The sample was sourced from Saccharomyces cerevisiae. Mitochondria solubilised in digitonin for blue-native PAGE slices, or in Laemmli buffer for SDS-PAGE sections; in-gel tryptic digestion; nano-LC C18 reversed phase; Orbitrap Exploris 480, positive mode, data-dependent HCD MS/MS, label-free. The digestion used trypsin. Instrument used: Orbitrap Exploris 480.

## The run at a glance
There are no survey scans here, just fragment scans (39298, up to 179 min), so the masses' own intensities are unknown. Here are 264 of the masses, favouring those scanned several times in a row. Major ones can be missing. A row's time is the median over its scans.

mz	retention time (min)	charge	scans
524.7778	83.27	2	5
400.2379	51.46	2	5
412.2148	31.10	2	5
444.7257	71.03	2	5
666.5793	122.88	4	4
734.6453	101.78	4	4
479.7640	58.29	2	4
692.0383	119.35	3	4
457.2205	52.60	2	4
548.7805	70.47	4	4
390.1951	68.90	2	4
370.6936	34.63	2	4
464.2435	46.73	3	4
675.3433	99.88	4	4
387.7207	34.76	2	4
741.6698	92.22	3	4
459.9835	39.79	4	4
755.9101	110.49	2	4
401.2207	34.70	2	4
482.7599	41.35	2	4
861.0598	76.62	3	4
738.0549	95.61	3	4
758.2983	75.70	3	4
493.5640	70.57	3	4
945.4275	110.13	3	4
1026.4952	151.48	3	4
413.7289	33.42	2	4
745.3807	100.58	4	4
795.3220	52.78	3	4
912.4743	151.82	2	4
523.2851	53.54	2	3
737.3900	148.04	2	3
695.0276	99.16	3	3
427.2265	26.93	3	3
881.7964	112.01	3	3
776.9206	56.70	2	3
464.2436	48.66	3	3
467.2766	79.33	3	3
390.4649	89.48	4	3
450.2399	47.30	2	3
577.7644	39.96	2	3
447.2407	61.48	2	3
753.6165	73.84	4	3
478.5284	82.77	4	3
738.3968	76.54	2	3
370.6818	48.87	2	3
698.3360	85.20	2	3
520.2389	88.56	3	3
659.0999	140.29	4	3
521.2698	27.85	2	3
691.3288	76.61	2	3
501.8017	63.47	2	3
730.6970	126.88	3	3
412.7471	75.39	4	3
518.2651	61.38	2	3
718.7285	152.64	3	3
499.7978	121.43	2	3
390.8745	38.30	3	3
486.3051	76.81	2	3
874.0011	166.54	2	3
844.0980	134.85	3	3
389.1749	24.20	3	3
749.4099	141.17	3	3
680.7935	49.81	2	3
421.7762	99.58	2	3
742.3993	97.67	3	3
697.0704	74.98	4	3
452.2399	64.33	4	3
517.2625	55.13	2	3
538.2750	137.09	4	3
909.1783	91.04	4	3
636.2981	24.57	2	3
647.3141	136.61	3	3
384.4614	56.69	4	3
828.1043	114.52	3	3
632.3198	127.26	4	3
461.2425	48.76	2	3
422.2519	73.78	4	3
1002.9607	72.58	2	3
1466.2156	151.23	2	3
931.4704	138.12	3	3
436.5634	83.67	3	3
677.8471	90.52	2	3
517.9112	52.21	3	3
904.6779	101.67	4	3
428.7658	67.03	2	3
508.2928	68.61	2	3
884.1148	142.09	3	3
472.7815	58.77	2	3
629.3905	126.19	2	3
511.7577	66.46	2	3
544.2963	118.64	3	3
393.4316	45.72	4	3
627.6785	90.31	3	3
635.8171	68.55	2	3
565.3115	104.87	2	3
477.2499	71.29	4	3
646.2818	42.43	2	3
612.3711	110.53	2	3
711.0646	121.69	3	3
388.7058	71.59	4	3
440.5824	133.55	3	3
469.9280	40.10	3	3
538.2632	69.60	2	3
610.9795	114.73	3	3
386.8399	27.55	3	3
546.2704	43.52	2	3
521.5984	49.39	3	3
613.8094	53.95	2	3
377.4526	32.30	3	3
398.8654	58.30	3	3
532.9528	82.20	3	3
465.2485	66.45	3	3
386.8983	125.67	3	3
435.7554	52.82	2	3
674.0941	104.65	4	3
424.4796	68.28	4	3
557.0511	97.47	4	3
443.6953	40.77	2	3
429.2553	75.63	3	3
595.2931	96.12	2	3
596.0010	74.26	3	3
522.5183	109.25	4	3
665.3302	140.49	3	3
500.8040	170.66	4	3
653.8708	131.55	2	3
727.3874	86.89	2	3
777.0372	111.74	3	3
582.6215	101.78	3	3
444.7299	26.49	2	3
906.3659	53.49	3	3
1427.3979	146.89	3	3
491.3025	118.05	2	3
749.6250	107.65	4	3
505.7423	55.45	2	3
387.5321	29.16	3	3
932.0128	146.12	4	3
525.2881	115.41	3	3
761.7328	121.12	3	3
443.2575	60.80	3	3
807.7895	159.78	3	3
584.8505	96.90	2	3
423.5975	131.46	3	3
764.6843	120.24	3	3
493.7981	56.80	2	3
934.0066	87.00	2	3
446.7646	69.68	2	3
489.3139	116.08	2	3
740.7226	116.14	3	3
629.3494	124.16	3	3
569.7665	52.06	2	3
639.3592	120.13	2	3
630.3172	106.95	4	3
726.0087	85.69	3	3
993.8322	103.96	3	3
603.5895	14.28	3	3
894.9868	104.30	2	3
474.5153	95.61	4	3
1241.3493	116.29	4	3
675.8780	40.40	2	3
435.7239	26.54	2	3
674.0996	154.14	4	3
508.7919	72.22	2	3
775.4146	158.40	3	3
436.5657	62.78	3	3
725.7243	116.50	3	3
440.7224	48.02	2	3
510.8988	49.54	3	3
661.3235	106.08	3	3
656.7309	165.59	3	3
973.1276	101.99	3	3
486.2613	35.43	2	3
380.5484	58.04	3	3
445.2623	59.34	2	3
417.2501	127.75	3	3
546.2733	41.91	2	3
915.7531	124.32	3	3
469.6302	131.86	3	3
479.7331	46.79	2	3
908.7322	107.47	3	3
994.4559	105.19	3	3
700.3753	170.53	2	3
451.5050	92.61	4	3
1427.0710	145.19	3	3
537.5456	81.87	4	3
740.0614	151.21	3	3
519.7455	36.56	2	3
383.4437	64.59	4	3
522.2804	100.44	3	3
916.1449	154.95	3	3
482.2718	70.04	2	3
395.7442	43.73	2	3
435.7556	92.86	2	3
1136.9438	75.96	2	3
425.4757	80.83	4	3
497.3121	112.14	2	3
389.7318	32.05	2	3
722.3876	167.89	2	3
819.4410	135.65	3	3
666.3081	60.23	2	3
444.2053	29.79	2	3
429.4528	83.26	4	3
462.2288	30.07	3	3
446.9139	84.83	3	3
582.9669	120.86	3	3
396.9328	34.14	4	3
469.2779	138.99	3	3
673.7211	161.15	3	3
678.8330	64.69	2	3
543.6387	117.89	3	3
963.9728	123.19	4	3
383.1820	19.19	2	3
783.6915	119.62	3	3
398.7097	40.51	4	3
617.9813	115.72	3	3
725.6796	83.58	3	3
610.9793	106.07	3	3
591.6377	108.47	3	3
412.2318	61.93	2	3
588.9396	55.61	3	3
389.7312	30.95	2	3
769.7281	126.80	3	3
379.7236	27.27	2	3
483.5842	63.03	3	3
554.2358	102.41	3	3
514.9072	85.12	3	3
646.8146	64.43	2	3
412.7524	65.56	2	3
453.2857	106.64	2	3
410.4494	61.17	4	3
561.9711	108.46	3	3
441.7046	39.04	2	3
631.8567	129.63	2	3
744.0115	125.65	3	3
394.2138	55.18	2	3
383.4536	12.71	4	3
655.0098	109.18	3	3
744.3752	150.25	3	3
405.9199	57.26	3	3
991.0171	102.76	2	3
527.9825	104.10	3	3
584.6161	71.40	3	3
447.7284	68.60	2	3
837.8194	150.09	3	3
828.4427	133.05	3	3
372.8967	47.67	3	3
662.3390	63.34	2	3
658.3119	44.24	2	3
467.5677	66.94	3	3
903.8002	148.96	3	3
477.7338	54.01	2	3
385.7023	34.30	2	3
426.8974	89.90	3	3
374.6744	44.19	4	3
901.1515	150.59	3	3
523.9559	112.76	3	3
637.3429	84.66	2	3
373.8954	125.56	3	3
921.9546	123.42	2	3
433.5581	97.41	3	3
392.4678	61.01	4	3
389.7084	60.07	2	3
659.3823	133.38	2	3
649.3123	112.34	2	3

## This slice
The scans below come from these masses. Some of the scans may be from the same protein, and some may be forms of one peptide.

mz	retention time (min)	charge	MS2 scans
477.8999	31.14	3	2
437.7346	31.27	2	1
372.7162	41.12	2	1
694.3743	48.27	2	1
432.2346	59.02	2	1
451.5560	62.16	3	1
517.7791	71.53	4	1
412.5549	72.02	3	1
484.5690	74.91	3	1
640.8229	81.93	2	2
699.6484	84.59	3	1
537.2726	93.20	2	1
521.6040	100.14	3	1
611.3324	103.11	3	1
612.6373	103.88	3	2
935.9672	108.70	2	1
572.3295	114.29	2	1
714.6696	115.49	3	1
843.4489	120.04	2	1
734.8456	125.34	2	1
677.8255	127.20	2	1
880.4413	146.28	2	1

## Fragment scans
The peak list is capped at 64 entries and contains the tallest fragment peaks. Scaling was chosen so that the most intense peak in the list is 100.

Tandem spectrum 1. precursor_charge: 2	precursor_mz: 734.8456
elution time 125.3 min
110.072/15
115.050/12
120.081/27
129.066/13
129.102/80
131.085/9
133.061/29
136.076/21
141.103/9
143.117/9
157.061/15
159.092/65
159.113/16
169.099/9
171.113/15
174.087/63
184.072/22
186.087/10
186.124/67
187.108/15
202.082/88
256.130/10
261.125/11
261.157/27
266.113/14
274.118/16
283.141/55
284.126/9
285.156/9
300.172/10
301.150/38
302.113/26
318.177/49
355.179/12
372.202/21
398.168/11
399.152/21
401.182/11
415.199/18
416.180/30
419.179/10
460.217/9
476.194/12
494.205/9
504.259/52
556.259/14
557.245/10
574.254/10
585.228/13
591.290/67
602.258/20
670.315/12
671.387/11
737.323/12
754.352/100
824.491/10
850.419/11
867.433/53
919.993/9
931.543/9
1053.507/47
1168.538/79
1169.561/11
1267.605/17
Candidate sequences:
1) NSVDWIYSWGKN (prob. 99%)
From: MICOS complex subunit MIC12 (MIC12, P38341)
Peaks accounted for: 133.061 y1 | 261.157 y2 | 318.177 y3 | 504.259 y4 | 591.290 y5 | 754.352 y6 | 867.433 y7 | 1053.507 y8 | 1168.538 y9 | 1267.605 y10 | 202.082 b2 | 301.150 b3 | 416.180 b4 | 602.258 b5 | 115.050 y1-H2O | 574.254 y5-NH3 | 737.323 y6-NH3 | 850.419 y7-NH3 | 184.072 b2-H2O | 283.141 b3-H2O | 284.126 b3-NH3 | 398.168 b4-H2O | 399.152 b4-NH3 | 585.228 b5-NH3 | 174.087 a2 | 159.113 int SV-CO | 169.099 int SV-H2O | 186.124 int GK | 187.108 int SV | 274.118 int SW | 300.172 int WI | 302.113 int DW | 372.202 int WGK | 401.182 int VDW | 415.199 int DWI | 494.205 int YSWG | 136.076 immonium Y | 159.092 immonium W

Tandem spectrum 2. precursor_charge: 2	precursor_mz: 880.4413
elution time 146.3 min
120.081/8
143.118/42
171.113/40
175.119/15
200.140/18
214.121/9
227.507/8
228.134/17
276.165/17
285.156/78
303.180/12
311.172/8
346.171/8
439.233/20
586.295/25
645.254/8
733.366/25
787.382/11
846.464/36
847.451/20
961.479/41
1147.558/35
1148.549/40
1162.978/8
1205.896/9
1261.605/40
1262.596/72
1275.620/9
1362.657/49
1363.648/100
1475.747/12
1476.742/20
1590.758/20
Candidate sequences:
1) AVNLTNWDLFFYTR (prob. 99%)
From: Protein MSS51, mitochondrial (MSS51, P32335)
Peaks accounted for: 175.119 y1 | 276.165 y2 | 439.233 y3 | 586.295 y4 | 733.366 y5 | 846.464 y6 | 961.479 y7 | 1147.558 y8 | 1261.605 y9 | 1362.657 y10 | 1475.747 y11 | 171.113 b2 | 285.156 b3 | 143.118 a2 | 200.140 int NL-CO | 214.121 int VN | 228.134 int NL | 120.081 immonium F | 1476.742 y11 iso1

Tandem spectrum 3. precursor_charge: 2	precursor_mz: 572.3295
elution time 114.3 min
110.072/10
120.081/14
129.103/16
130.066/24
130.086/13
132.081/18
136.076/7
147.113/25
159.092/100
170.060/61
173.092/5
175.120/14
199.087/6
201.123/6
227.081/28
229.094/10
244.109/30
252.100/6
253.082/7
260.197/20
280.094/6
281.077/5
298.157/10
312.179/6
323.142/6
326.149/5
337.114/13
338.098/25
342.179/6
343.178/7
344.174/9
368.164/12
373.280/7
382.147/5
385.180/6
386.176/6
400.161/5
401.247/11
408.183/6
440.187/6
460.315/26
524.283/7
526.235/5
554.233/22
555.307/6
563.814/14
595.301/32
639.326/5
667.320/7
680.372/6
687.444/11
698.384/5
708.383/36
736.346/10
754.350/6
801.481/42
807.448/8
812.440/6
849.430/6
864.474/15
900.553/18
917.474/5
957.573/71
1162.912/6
Candidate sequences:
1) WGVNNISLLK (prob. 99%)
From: Pentamidine resistance factor, mitochondrial (PNT1, P38969)
Peaks accounted for: 147.113 y1 | 260.197 y2 | 373.280 y3 | 460.315 y4 | 687.444 y6 | 801.481 y7 | 401.247 y7++ | 900.553 y8 | 957.573 y9 | 244.109 b2 | 343.178 b3 | 129.103 y1-H2O | 130.086 y1-NH3 | 440.187 b4-NH3 | 554.233 b5-NH3 | 667.320 b6-NH3 | 754.350 b7-NH3 | 563.814 precursor-NH3++ | 201.123 int IS | 229.094 int NN | 342.179 int NNI | 159.092 immonium W

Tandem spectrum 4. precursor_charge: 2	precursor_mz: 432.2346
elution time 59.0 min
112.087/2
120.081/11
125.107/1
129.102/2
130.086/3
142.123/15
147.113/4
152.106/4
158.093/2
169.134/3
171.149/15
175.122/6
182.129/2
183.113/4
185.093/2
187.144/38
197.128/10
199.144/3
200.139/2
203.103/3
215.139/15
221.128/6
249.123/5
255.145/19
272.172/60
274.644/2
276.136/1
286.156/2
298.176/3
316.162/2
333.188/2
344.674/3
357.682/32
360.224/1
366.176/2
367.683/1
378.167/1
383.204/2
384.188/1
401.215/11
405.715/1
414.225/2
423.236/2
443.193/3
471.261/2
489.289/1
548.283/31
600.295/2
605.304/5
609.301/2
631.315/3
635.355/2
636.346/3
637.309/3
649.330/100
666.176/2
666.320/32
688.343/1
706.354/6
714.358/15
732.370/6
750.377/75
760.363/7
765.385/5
Candidate sequences:
1) ITTFEPR (prob. 99%)
From: Small ribosomal subunit protein bS1m (MRP51, Q02950)
Peaks accounted for: 272.172 y2 | 401.215 y3 | 548.283 y4 | 274.644 y4++ | 649.330 y5 | 750.377 y6 | 215.139 b2 | 158.093 y1-NH3 | 255.145 y2-NH3 | 383.204 y3-H2O | 384.188 y3-NH3 | 631.315 y5-H2O | 316.162 y5-H2O++ | 732.370 y6-H2O | 197.128 b2-H2O | 298.176 b3-H2O | 187.144 a2 | 185.093 int TT-H2O | 203.103 int TT | 221.128 int TF-CO | 249.123 int TF | 378.167 int TFE | 112.087 immonium R-NH3 | 120.081 immonium F
Another precursor seems to contribute: VVGFETGR/2 at m/z 432.73, with 199.144 b2 | 333.188 y3 | 609.301 y5 | 666.320 y6 | 765.385 y7

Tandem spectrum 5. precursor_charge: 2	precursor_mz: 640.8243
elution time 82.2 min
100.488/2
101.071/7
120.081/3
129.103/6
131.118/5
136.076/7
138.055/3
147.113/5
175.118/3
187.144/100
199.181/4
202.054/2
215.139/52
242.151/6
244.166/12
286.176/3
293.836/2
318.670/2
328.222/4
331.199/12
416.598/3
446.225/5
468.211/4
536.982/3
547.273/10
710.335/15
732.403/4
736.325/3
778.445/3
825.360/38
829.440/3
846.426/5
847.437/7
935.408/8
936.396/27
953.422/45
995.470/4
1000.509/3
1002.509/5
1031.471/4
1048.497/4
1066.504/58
Candidate sequences:
1) TLIQDYTDSPK (prob. 99%)
From: Tricarboxylate transport protein (CTP1, P38152)
Peaks accounted for: 147.113 y1 | 244.166 y2 | 331.199 y3 | 446.225 y4 | 547.273 y5 | 710.335 y6 | 825.360 y7 | 953.422 y8 | 1066.504 y9 | 215.139 b2 | 328.222 b3 | 129.103 y1-H2O | 935.408 y8-H2O | 936.396 y8-NH3 | 468.211 y8-H2O++ | 1048.497 y9-H2O | 187.144 a2 | 242.151 int IQ | 101.071 immonium Q | 136.076 immonium Y

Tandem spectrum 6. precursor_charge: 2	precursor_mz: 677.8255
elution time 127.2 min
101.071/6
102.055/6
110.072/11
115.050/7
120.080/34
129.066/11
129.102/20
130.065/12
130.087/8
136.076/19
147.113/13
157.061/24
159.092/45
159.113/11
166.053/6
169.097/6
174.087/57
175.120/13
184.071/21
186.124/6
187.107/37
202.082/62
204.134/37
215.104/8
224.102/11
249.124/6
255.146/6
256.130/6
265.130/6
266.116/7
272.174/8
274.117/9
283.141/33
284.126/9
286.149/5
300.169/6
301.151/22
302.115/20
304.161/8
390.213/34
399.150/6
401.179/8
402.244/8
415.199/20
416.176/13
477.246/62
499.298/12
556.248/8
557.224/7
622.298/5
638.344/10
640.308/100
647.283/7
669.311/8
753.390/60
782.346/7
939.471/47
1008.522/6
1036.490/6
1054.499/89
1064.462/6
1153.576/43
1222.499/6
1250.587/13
Against scan 1, the neutral mass is about 114.04 Da lighter. Shared peaks include that scan's b2, b3 and b4. Shifted by that mass: that scan's y2 to 147.113 (y1 here), y3 to 204.134 (y2 here), y4 to 390.213 (y3 here), y5 to 477.246 (y4 here), y6 to 640.308 (y5 here).
Candidate sequences:
1) NSVDWIYSWGK (prob. 99%)
From: MICOS complex subunit MIC12 (MIC12, P38341)
Peaks accounted for: 147.113 y1 | 204.134 y2 | 390.213 y3 | 477.246 y4 | 640.308 y5 | 753.390 y6 | 939.471 y7 | 1054.499 y8 | 1153.576 y9 | 202.082 b2 | 301.151 b3 | 416.176 b4 | 129.102 y1-H2O | 130.087 y1-NH3 | 186.124 y2-H2O | 187.107 y2-NH3 | 622.298 y5-H2O | 1036.490 y8-H2O | 184.071 b2-H2O | 283.141 b3-H2O | 284.126 b3-NH3 | 399.150 b4-NH3 | 174.087 a2 | 669.311 precursor-NH3++ | 215.104 int VD | 272.174 int WI-CO | 274.117 int SW | 300.169 int WI | 302.115 int DW | 401.179 int VDW | 415.199 int DWI | 136.076 immonium Y | 159.092 immonium W

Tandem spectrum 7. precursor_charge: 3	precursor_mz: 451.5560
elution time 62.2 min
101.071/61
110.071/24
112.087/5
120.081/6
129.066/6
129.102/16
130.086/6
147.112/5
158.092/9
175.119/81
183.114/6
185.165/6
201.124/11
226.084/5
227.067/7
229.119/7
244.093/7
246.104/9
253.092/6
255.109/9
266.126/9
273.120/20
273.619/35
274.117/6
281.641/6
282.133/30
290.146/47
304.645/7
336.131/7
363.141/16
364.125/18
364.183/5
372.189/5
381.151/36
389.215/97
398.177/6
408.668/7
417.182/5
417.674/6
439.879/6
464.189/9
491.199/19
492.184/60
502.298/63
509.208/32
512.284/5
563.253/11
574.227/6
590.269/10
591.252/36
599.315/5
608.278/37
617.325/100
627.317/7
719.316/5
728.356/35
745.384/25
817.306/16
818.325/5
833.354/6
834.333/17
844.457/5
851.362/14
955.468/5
Candidate sequences:
1) QDHQVQDLVDR (prob. 99%)
From: MICOS complex subunit MIC12 (MIC12, P38341)
Peaks accounted for: 175.119 y1 | 290.146 y2 | 389.215 y3 | 502.298 y4 | 617.325 y5 | 745.384 y6 | 844.457 y7 | 244.093 b2 | 381.151 b3 | 509.208 b4 | 255.109 b4++ | 608.278 b5 | 304.645 b5++ | 851.362 b7 | 158.092 y1-NH3 | 273.120 y2-NH3 | 372.189 y3-NH3 | 599.315 y5-H2O | 728.356 y6-NH3 | 226.084 b2-H2O | 227.067 b2-NH3 | 363.141 b3-H2O | 364.125 b3-NH3 | 491.199 b4-H2O | 492.184 b4-NH3 | 246.104 b4-H2O++ | 590.269 b5-H2O | 591.252 b5-NH3 | 719.316 b6-NH3 | 833.354 b7-H2O | 834.333 b7-NH3 | 417.182 b7-H2O++ | 417.674 b7-NH3++ | 101.071 a1 | 201.124 int DL-CO | 229.119 int DL | 253.092 int DH | 266.126 int HQ | 110.071 immonium H | 112.087 immonium R-NH3

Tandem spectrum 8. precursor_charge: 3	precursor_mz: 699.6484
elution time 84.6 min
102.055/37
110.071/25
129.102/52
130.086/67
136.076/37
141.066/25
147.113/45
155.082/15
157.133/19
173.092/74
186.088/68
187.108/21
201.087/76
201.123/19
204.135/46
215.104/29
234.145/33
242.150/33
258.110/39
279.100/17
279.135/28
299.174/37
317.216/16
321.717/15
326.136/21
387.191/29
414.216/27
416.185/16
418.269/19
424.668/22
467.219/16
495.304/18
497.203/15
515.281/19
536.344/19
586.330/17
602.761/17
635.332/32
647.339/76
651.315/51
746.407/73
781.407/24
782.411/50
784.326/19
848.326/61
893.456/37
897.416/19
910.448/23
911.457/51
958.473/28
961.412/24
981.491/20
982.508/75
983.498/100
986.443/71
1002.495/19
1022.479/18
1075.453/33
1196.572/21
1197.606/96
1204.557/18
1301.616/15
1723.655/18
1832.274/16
Candidate sequences:
1) LYHM(ox)GDDLNEM(ox)VNDTLGK (prob. 99%)
From: Pentamidine resistance factor, mitochondrial (PNT1, P38969)
Peaks accounted for: 147.113 y1 | 204.135 y2 | 317.216 y3 | 418.269 y4 | 647.339 y6 | 746.407 y7 | 893.456 y8 | 1022.479 y9 | 414.216 b3 | 848.326 b7 | 424.668 b7++ | 961.412 b8 | 1075.453 b9 | 602.761 b10++ | 129.102 y1-H2O | 130.086 y1-NH3 | 187.108 y2-NH3 | 201.123 y4-NH3++ | 515.281 y5-H2O | 784.326 b7-CH4SO | 897.416 b8-CH4SO | 387.191 int DTLG | 102.055 immonium E | 110.071 immonium H | 136.076 immonium Y

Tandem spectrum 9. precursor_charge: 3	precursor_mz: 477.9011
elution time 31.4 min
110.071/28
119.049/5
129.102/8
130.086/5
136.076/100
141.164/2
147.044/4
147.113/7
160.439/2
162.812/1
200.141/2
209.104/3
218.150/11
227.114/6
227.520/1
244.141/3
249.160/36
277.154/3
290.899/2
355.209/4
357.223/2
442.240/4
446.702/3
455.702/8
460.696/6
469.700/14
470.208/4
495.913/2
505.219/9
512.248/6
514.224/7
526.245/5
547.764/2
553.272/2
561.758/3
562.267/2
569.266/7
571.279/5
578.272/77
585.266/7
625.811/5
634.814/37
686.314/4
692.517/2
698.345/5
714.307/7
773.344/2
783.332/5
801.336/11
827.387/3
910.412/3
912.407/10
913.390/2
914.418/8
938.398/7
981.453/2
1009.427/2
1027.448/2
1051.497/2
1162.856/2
Candidate sequences:
1) YISRPEDESHAK (prob. 99%)
From: Small ribosomal subunit protein bS1m (MRP51, Q02950)
Peaks accounted for: 147.113 y1 | 218.150 y2 | 355.209 y3 | 442.240 y4 | 571.279 y5 | 686.314 y6 | 912.407 y8 | 578.272 y10++ | 634.814 y11++ | 277.154 b2 | 129.102 y1-H2O | 130.086 y1-NH3 | 200.141 y2-H2O | 553.272 y5-H2O | 526.245 y9-NH3++ | 569.266 y10-H2O++ | 625.811 y11-H2O++ | 249.160 a2 | 209.104 int HA | 244.141 int SR | 357.223 int ISR | 110.071 immonium H | 136.076 immonium Y

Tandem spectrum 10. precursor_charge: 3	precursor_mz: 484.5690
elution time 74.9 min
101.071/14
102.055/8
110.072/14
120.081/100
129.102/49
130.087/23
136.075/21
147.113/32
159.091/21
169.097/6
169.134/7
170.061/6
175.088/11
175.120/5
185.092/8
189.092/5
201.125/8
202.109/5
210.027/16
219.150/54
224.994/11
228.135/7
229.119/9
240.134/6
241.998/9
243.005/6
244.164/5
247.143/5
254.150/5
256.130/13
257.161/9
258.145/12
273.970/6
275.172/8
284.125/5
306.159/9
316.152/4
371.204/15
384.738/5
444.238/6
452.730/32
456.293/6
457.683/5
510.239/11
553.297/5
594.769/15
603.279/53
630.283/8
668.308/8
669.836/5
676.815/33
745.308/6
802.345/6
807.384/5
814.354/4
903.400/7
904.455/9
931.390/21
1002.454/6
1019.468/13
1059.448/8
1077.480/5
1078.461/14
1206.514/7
Candidate sequences:
1) VFWDTRNEEQK (prob. 99%)
From: Pentamidine resistance factor, mitochondrial (PNT1, P38969)
Peaks accounted for: 147.113 y1 | 275.172 y2 | 904.455 y7 | 452.730 y7++ | 1019.468 y8 | 510.239 y8++ | 603.279 y9++ | 676.815 y10++ | 247.143 b2 | 129.102 y1-H2O | 130.087 y1-NH3 | 257.161 y2-H2O | 258.145 y2-NH3 | 630.283 y5-NH3 | 1002.454 y8-NH3 | 594.769 y9-NH3++ | 668.308 y10-NH3++ | 219.150 a2 | 101.071 immonium Q | 102.055 immonium E | 120.081 immonium F | 159.091 immonium W

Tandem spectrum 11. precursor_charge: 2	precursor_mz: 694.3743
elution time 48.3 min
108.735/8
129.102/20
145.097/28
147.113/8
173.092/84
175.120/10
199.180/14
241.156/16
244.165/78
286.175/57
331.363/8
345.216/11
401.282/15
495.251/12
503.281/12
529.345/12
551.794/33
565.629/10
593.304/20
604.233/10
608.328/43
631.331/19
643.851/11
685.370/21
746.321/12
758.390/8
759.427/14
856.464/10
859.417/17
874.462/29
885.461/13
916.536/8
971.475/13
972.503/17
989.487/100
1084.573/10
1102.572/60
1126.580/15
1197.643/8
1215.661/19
Candidate sequences:
1) TALIDDKQSATPK (prob. 99%)
From: Tricarboxylate transport protein (CTP1, P38152)
Peaks accounted for: 147.113 y1 | 244.165 y2 | 345.216 y3 | 503.281 y5 | 631.331 y6 | 759.427 y7 | 874.462 y8 | 989.487 y9 | 495.251 y9++ | 1102.572 y10 | 551.794 y10++ | 1215.661 y11 | 608.328 y11++ | 643.851 y12++ | 173.092 b2 | 286.175 b3 | 885.461 b8 | 972.503 b9 | 129.102 y1-H2O | 856.464 y8-H2O | 971.475 y9-H2O | 1084.573 y10-H2O | 1197.643 y11-H2O | 1126.580 b11-H2O | 145.097 a2 | 685.370 precursor-H2O++

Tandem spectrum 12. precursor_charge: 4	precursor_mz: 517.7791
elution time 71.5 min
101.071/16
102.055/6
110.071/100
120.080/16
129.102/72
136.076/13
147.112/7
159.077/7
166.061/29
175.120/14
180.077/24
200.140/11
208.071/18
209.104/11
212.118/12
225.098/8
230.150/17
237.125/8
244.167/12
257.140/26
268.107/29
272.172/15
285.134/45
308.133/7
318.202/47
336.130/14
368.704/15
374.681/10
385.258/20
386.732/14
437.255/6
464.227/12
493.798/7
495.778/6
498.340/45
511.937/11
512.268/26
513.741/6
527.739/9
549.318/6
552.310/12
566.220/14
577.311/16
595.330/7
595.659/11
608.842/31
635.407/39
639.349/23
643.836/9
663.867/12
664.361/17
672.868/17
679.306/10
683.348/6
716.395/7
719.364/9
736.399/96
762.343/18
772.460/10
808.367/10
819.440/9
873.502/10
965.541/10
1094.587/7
Candidate sequences:
1) FHPTHQIIETKPSTLYR (prob. 99%)
From: Small ribosomal subunit protein bS1m (MRP51, Q02950)
Peaks accounted for: 175.120 y1 | 552.310 y4 | 639.349 y5 | 736.399 y6 | 368.704 y6++ | 965.541 y8 | 1094.587 y9 | 595.330 y15+++ | 285.134 b2 | 374.681 b6++ | 716.395 y12-NH3++ | 257.140 a2 | 464.227 int PTHQ | 577.311 int PTHQI | 101.071 immonium Q | 102.055 immonium E | 110.071 immonium H | 120.080 immonium F | 136.076 immonium Y | 595.659 y15+++ iso1

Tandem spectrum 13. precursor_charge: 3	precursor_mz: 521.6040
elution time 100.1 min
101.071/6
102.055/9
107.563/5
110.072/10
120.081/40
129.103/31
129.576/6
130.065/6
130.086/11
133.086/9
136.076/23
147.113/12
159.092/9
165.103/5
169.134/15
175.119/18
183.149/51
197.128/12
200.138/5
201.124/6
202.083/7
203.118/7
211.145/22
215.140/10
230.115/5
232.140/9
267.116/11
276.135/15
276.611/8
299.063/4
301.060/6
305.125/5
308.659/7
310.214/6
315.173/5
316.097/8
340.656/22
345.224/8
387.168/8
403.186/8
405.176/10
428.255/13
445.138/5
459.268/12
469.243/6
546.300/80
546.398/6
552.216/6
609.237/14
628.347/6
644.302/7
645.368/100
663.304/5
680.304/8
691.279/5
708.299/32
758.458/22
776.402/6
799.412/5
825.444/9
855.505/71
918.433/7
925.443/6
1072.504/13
Candidate sequences:
1) FQEM(ox)GVPIVSNIGR (prob. 99%)
From: Small ribosomal subunit protein bS1m (MRP51, Q02950)
Peaks accounted for: 175.119 y1 | 232.140 y2 | 345.224 y3 | 459.268 y4 | 546.300 y5 | 645.368 y6 | 758.458 y7 | 855.505 y8 | 428.255 y8++ | 276.135 b2 | 405.176 b3 | 552.216 b4 | 609.237 b5 | 708.299 b6 | 918.433 b8 | 628.347 y6-NH3 | 387.168 b3-H2O | 644.302 b6-CH4SO | 691.279 b6-NH3 | 680.304 a6 | 169.134 int VP-CO | 183.149 int PI-CO | 197.128 int VP | 202.083 int SN | 211.145 int PI | 310.214 int VPI | 101.071 immonium Q | 102.055 immonium E | 120.081 immonium F

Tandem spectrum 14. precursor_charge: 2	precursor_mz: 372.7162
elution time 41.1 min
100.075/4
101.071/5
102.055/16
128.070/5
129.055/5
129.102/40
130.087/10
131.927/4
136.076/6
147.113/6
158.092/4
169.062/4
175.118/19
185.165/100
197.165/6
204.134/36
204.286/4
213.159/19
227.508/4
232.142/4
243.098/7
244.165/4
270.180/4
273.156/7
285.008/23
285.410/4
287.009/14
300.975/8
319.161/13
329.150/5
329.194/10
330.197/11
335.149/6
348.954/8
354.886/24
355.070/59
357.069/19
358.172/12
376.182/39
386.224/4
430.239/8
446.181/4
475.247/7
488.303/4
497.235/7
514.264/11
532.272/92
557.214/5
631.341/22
Candidate sequences:
1) LVGVGN(deam)GK (prob. 99%)
From: Ras-related protein SEC4 (SEC4, P07560)
Peaks accounted for: 147.113 y1 | 204.134 y2 | 319.161 y3 | 376.182 y4 | 475.247 y5 | 532.272 y6 | 631.341 y7 | 213.159 b2 | 270.180 b3 | 129.102 y1-H2O | 130.087 y1-NH3 | 358.172 y4-H2O | 185.165 a2

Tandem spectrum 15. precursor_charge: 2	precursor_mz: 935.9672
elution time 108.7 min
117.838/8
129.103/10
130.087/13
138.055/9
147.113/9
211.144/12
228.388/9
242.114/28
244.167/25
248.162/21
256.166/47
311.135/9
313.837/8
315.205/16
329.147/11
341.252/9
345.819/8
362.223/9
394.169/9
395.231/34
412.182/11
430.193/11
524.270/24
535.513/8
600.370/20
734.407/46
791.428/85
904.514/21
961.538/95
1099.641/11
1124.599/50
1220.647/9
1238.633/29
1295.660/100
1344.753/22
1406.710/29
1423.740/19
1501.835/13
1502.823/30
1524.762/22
Candidate sequences:
1) GTTSTQGNYGLGPLEFTK (prob. 99%)
From: Pentamidine resistance factor, mitochondrial (PNT1, P38969)
Peaks accounted for: 147.113 y1 | 248.162 y2 | 395.231 y3 | 524.270 y4 | 734.407 y6 | 791.428 y7 | 904.514 y8 | 961.538 y9 | 1124.599 y10 | 1238.633 y11 | 1295.660 y12 | 1524.762 y14 | 129.103 y1-H2O | 130.087 y1-NH3 | 1406.710 y13-NH3 | 242.114 b3-H2O | 329.147 b4-H2O | 430.193 b5-H2O | 211.144 int PL

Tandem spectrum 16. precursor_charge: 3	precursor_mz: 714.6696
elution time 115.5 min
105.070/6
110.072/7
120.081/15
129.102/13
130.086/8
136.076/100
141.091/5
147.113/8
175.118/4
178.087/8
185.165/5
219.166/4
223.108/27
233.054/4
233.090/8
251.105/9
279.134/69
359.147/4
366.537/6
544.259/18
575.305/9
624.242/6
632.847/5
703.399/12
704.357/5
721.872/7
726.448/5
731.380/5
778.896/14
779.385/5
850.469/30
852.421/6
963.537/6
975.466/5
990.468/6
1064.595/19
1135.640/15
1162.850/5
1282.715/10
Candidate sequences:
1) YSSTM(ox)NC(cam)FATIFKEEGLK (prob. 99%)
From: Tricarboxylate transport protein (CTP1, P38152)
Peaks accounted for: 147.113 y1 | 575.305 y5 | 703.399 y6 | 850.469 y7 | 1064.595 y9 | 1135.640 y10 | 1282.715 y11 | 721.872 y12++ | 778.896 y13++ | 852.421 y14++ | 251.105 b2 | 129.102 y1-H2O | 130.086 y1-NH3 | 632.847 y11-H2O++ | 233.090 b2-H2O | 223.108 a2 | 120.081 immonium F | 136.076 immonium Y

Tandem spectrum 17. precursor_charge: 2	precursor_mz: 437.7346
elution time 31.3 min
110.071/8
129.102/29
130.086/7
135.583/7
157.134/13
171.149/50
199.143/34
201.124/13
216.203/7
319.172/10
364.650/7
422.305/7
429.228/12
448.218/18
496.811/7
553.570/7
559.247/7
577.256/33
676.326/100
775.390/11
Candidate sequences:
1) VVVEEGSR (prob. 99%)
From: Tricalbin-1 (TCB1, Q12466)
Peaks accounted for: 319.172 y3 | 448.218 y4 | 577.256 y5 | 676.326 y6 | 775.390 y7 | 199.143 b2 | 559.247 y5-H2O | 171.149 a2 | 429.228 precursor-NH3++

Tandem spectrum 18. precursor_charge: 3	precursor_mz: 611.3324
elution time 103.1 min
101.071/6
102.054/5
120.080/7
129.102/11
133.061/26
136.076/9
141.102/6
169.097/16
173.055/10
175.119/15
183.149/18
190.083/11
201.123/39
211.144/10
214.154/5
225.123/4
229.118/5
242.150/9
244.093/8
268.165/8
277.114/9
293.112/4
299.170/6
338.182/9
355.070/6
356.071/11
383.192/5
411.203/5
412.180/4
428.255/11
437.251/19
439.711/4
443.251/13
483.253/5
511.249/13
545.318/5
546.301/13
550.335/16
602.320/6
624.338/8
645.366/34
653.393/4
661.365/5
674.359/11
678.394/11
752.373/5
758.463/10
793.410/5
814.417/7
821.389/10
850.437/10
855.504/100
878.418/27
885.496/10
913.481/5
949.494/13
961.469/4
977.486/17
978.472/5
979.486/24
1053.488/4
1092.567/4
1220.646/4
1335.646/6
Against scan 13, the neutral mass is about 269.19 Da heavier. Shared peaks include that scan's y1, y5, y6, y8 and y8++. Moved by the same mass: scan 13's b2 to 545.318 (b4 here), b3 to 674.359 (b5 here), b4 to 821.389 (b6 here), b5 to 878.418 (b7 here), b6 to 977.486 (b8 here).
Candidate sequences:
1) LRFQEM(ox)GVPIVSNIGR (prob. 99%)
From: Small ribosomal subunit protein bS1m (MRP51, Q02950)
Peaks accounted for: 175.119 y1 | 546.301 y5 | 645.366 y6 | 855.504 y8 | 428.255 y8++ | 545.318 b4 | 674.359 b5 | 821.389 b6 | 411.203 b6++ | 878.418 b7 | 439.711 b7++ | 977.486 b8 | 814.417 b7-CH4SO | 949.494 a8 | 101.071 immonium Q | 102.054 immonium E | 120.080 immonium F

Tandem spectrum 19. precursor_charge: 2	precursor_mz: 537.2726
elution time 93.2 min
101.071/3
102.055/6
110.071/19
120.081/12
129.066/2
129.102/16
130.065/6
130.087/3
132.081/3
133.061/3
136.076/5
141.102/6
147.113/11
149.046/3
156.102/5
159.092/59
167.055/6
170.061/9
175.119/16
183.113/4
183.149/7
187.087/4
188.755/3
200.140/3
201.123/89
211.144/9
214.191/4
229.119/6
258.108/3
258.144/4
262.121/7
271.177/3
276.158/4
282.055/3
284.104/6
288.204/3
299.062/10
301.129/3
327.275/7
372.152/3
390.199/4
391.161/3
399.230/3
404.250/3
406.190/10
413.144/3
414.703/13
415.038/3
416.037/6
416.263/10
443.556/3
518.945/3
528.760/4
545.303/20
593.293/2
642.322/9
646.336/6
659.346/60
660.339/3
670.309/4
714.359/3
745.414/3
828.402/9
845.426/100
Candidate sequences:
1) DIWNEQIR (prob. 99%)
From: MICOS complex subunit MIC12 (MIC12, P38341)
Peaks accounted for: 175.119 y1 | 288.204 y2 | 416.263 y3 | 545.303 y4 | 659.346 y5 | 845.426 y6 | 229.119 b2 | 271.177 y2-NH3 | 642.322 y5-NH3 | 828.402 y6-NH3 | 414.703 y6-NH3++ | 201.123 a2 | 528.760 precursor-NH3++ | 258.108 int EQ | 301.129 int WN | 372.152 int NEQ | 101.071 immonium Q | 102.055 immonium E | 159.092 immonium W

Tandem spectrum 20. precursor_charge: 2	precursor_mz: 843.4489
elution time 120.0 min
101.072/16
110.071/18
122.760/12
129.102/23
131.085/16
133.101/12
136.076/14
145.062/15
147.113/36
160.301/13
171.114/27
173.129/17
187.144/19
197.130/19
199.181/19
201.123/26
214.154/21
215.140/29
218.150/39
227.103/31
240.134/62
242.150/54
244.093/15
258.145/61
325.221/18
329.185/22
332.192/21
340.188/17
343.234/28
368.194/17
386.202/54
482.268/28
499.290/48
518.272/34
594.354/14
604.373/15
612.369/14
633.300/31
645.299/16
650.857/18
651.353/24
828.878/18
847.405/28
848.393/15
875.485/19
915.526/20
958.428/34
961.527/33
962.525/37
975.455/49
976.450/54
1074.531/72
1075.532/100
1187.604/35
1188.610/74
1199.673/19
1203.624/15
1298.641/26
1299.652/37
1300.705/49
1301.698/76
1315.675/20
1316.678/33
Candidate sequences:
1) LGSLQIVQDVDWNAK (prob. 99%)
From: Pentamidine resistance factor, mitochondrial (PNT1, P38969)
Peaks accounted for: 147.113 y1 | 218.150 y2 | 332.192 y3 | 518.272 y4 | 633.300 y5 | 847.405 y7 | 975.455 y8 | 1074.531 y9 | 1187.604 y10 | 1315.675 y11 | 171.114 b2 | 258.145 b3 | 499.290 b5 | 612.369 b6 | 129.102 y1-H2O | 201.123 y2-NH3 | 958.428 y8-NH3 | 1298.641 y11-NH3 | 240.134 b3-H2O | 482.268 b5-NH3 | 594.354 b6-H2O | 329.185 int SLQ | 386.202 int GSLQ | 101.072 immonium Q | 976.450 y8 iso1 | 1299.652 y11-NH3 iso1

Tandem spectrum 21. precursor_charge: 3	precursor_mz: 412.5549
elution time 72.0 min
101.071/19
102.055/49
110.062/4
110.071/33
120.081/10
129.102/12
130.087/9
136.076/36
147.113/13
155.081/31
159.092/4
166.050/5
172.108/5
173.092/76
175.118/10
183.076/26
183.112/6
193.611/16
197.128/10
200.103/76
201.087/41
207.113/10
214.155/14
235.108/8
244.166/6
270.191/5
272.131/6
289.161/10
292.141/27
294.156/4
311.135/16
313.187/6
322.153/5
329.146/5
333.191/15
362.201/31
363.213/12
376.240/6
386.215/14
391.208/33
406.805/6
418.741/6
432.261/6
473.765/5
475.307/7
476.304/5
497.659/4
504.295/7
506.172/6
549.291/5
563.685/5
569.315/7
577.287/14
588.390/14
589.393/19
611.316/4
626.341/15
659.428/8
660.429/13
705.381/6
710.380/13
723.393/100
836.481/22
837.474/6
Candidate sequences:
1) AEAQLPGHVWK (prob. 99%)
From: Protein MSS51, mitochondrial (MSS51, P32335)
Peaks accounted for: 147.113 y1 | 333.191 y2 | 432.261 y3 | 569.315 y4 | 626.341 y5 | 723.393 y6 | 362.201 y6++ | 836.481 y7 | 418.741 y7++ | 201.087 b2 | 129.102 y1-H2O | 130.087 y1-NH3 | 183.076 b2-H2O | 173.092 a2 | 292.141 int PGH | 294.156 int GHV | 311.135 int EAQ-H2O | 313.187 int AQL | 329.146 int EAQ | 391.208 int PGHV | 577.287 int PGHVW | 101.071 immonium Q | 102.055 immonium E | 110.071 immonium H | 159.092 immonium W

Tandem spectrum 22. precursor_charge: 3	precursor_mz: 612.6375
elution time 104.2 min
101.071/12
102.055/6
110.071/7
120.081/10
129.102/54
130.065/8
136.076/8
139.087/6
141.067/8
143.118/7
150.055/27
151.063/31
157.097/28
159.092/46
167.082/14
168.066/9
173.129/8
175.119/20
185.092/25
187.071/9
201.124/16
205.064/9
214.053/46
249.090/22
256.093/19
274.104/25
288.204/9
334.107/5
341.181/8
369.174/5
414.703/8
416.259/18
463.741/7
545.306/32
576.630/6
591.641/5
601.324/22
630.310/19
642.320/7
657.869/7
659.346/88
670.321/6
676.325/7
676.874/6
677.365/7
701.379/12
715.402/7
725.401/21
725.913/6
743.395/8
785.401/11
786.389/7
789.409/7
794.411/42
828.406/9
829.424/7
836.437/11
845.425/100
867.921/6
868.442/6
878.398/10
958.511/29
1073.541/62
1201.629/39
Compared with scan 19, the neutral mass is about 762.36 Da heavier. The peaks in common include scan 19's y1, y2, y3, y4, y5 and y6.
Candidate sequences:
1) TM(ox)GESIKDIWNEQIR (prob. 99%)
From: MICOS complex subunit MIC12 (MIC12, P38341)
Peaks accounted for: 175.119 y1 | 288.204 y2 | 416.259 y3 | 545.306 y4 | 659.346 y5 | 845.425 y6 | 958.511 y7 | 1073.541 y8 | 1201.629 y9 | 601.324 y9++ | 657.869 y10++ | 701.379 y11++ | 794.411 y13++ | 867.921 y14++ | 249.090 b2 | 878.398 b8 | 642.320 y5-NH3 | 828.406 y6-NH3 | 414.703 y6-NH3++ | 785.401 y13-H2O++ | 185.092 b2-CH4SO | 173.129 int SI-CO | 187.071 int GE | 201.124 int SI | 205.064 int M(ox)G | 256.093 int GES-H2O | 274.104 int GES | 334.107 int M(ox)GE | 101.071 immonium Q | 102.055 immonium E | 159.092 immonium W

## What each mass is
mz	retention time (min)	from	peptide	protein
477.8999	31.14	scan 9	YISRPEDESHAK	MRP51
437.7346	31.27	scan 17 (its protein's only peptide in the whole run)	VVVEEGSR	TCB1 (rests on one peptide)
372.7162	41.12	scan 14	LVGVGN(deam)GK	SEC4
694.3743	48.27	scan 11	TALIDDKQSATPK	CTP1
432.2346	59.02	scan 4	ITTFEPR	MRP51
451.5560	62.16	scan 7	QDHQVQDLVDR	MIC12
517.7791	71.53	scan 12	FHPTHQIIETKPSTLYR	MRP51
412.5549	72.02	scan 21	AEAQLPGHVWK	MSS51
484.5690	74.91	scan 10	VFWDTRNEEQK	PNT1
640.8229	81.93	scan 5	TLIQDYTDSPK	CTP1
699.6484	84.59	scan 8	LYHM(ox)GDDLNEM(ox)VNDTLGK	PNT1
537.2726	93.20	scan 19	DIWNEQIR	MIC12
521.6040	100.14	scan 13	FQEM(ox)GVPIVSNIGR	MRP51
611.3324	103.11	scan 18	LRFQEM(ox)GVPIVSNIGR	MRP51
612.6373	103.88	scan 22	TM(ox)GESIKDIWNEQIR	MIC12
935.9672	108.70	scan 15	GTTSTQGNYGLGPLEFTK	PNT1
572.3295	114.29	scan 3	WGVNNISLLK	PNT1
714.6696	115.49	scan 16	YSSTM(ox)NC(cam)FATIFKEEGLK	CTP1
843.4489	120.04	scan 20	LGSLQIVQDVDWNAK	PNT1
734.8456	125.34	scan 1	NSVDWIYSWGKN	MIC12
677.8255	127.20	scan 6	NSVDWIYSWGK	MIC12
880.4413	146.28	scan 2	AVNLTNWDLFFYTR	MSS51

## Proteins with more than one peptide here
- Scans 1, 6, 7, 19 and 22: 5 peptides of MICOS complex subunit MIC12 (MIC12, P38341). These scans cover residues 45-55 and 80-106 of its 106 residues.
- Scans 2 and 21: 2 peptides of Protein MSS51, mitochondrial (MSS51, P32335). These scans cover residues 155-168 and 251-261 of its 436 residues.
- Scans 3, 8, 10, 15 and 20: 5 peptides of Pentamidine resistance factor, mitochondrial (PNT1, P38969). These scans cover residues 42-56, 127-137, 243-260, 354-371 and 402-411 of its 423 residues.
- Scans 4, 9, 12, 13 and 18: 5 peptides of Small ribosomal subunit protein bS1m (MRP51, Q02950). These scans cover residues 29-45, 74-80, 88-103 and 110-121 of its 344 residues.
- Scans 5, 11 and 16: 3 peptides of Tricarboxylate transport protein (CTP1, P38152). These scans cover residues 135-147, 198-208 and 250-267 of its 299 residues.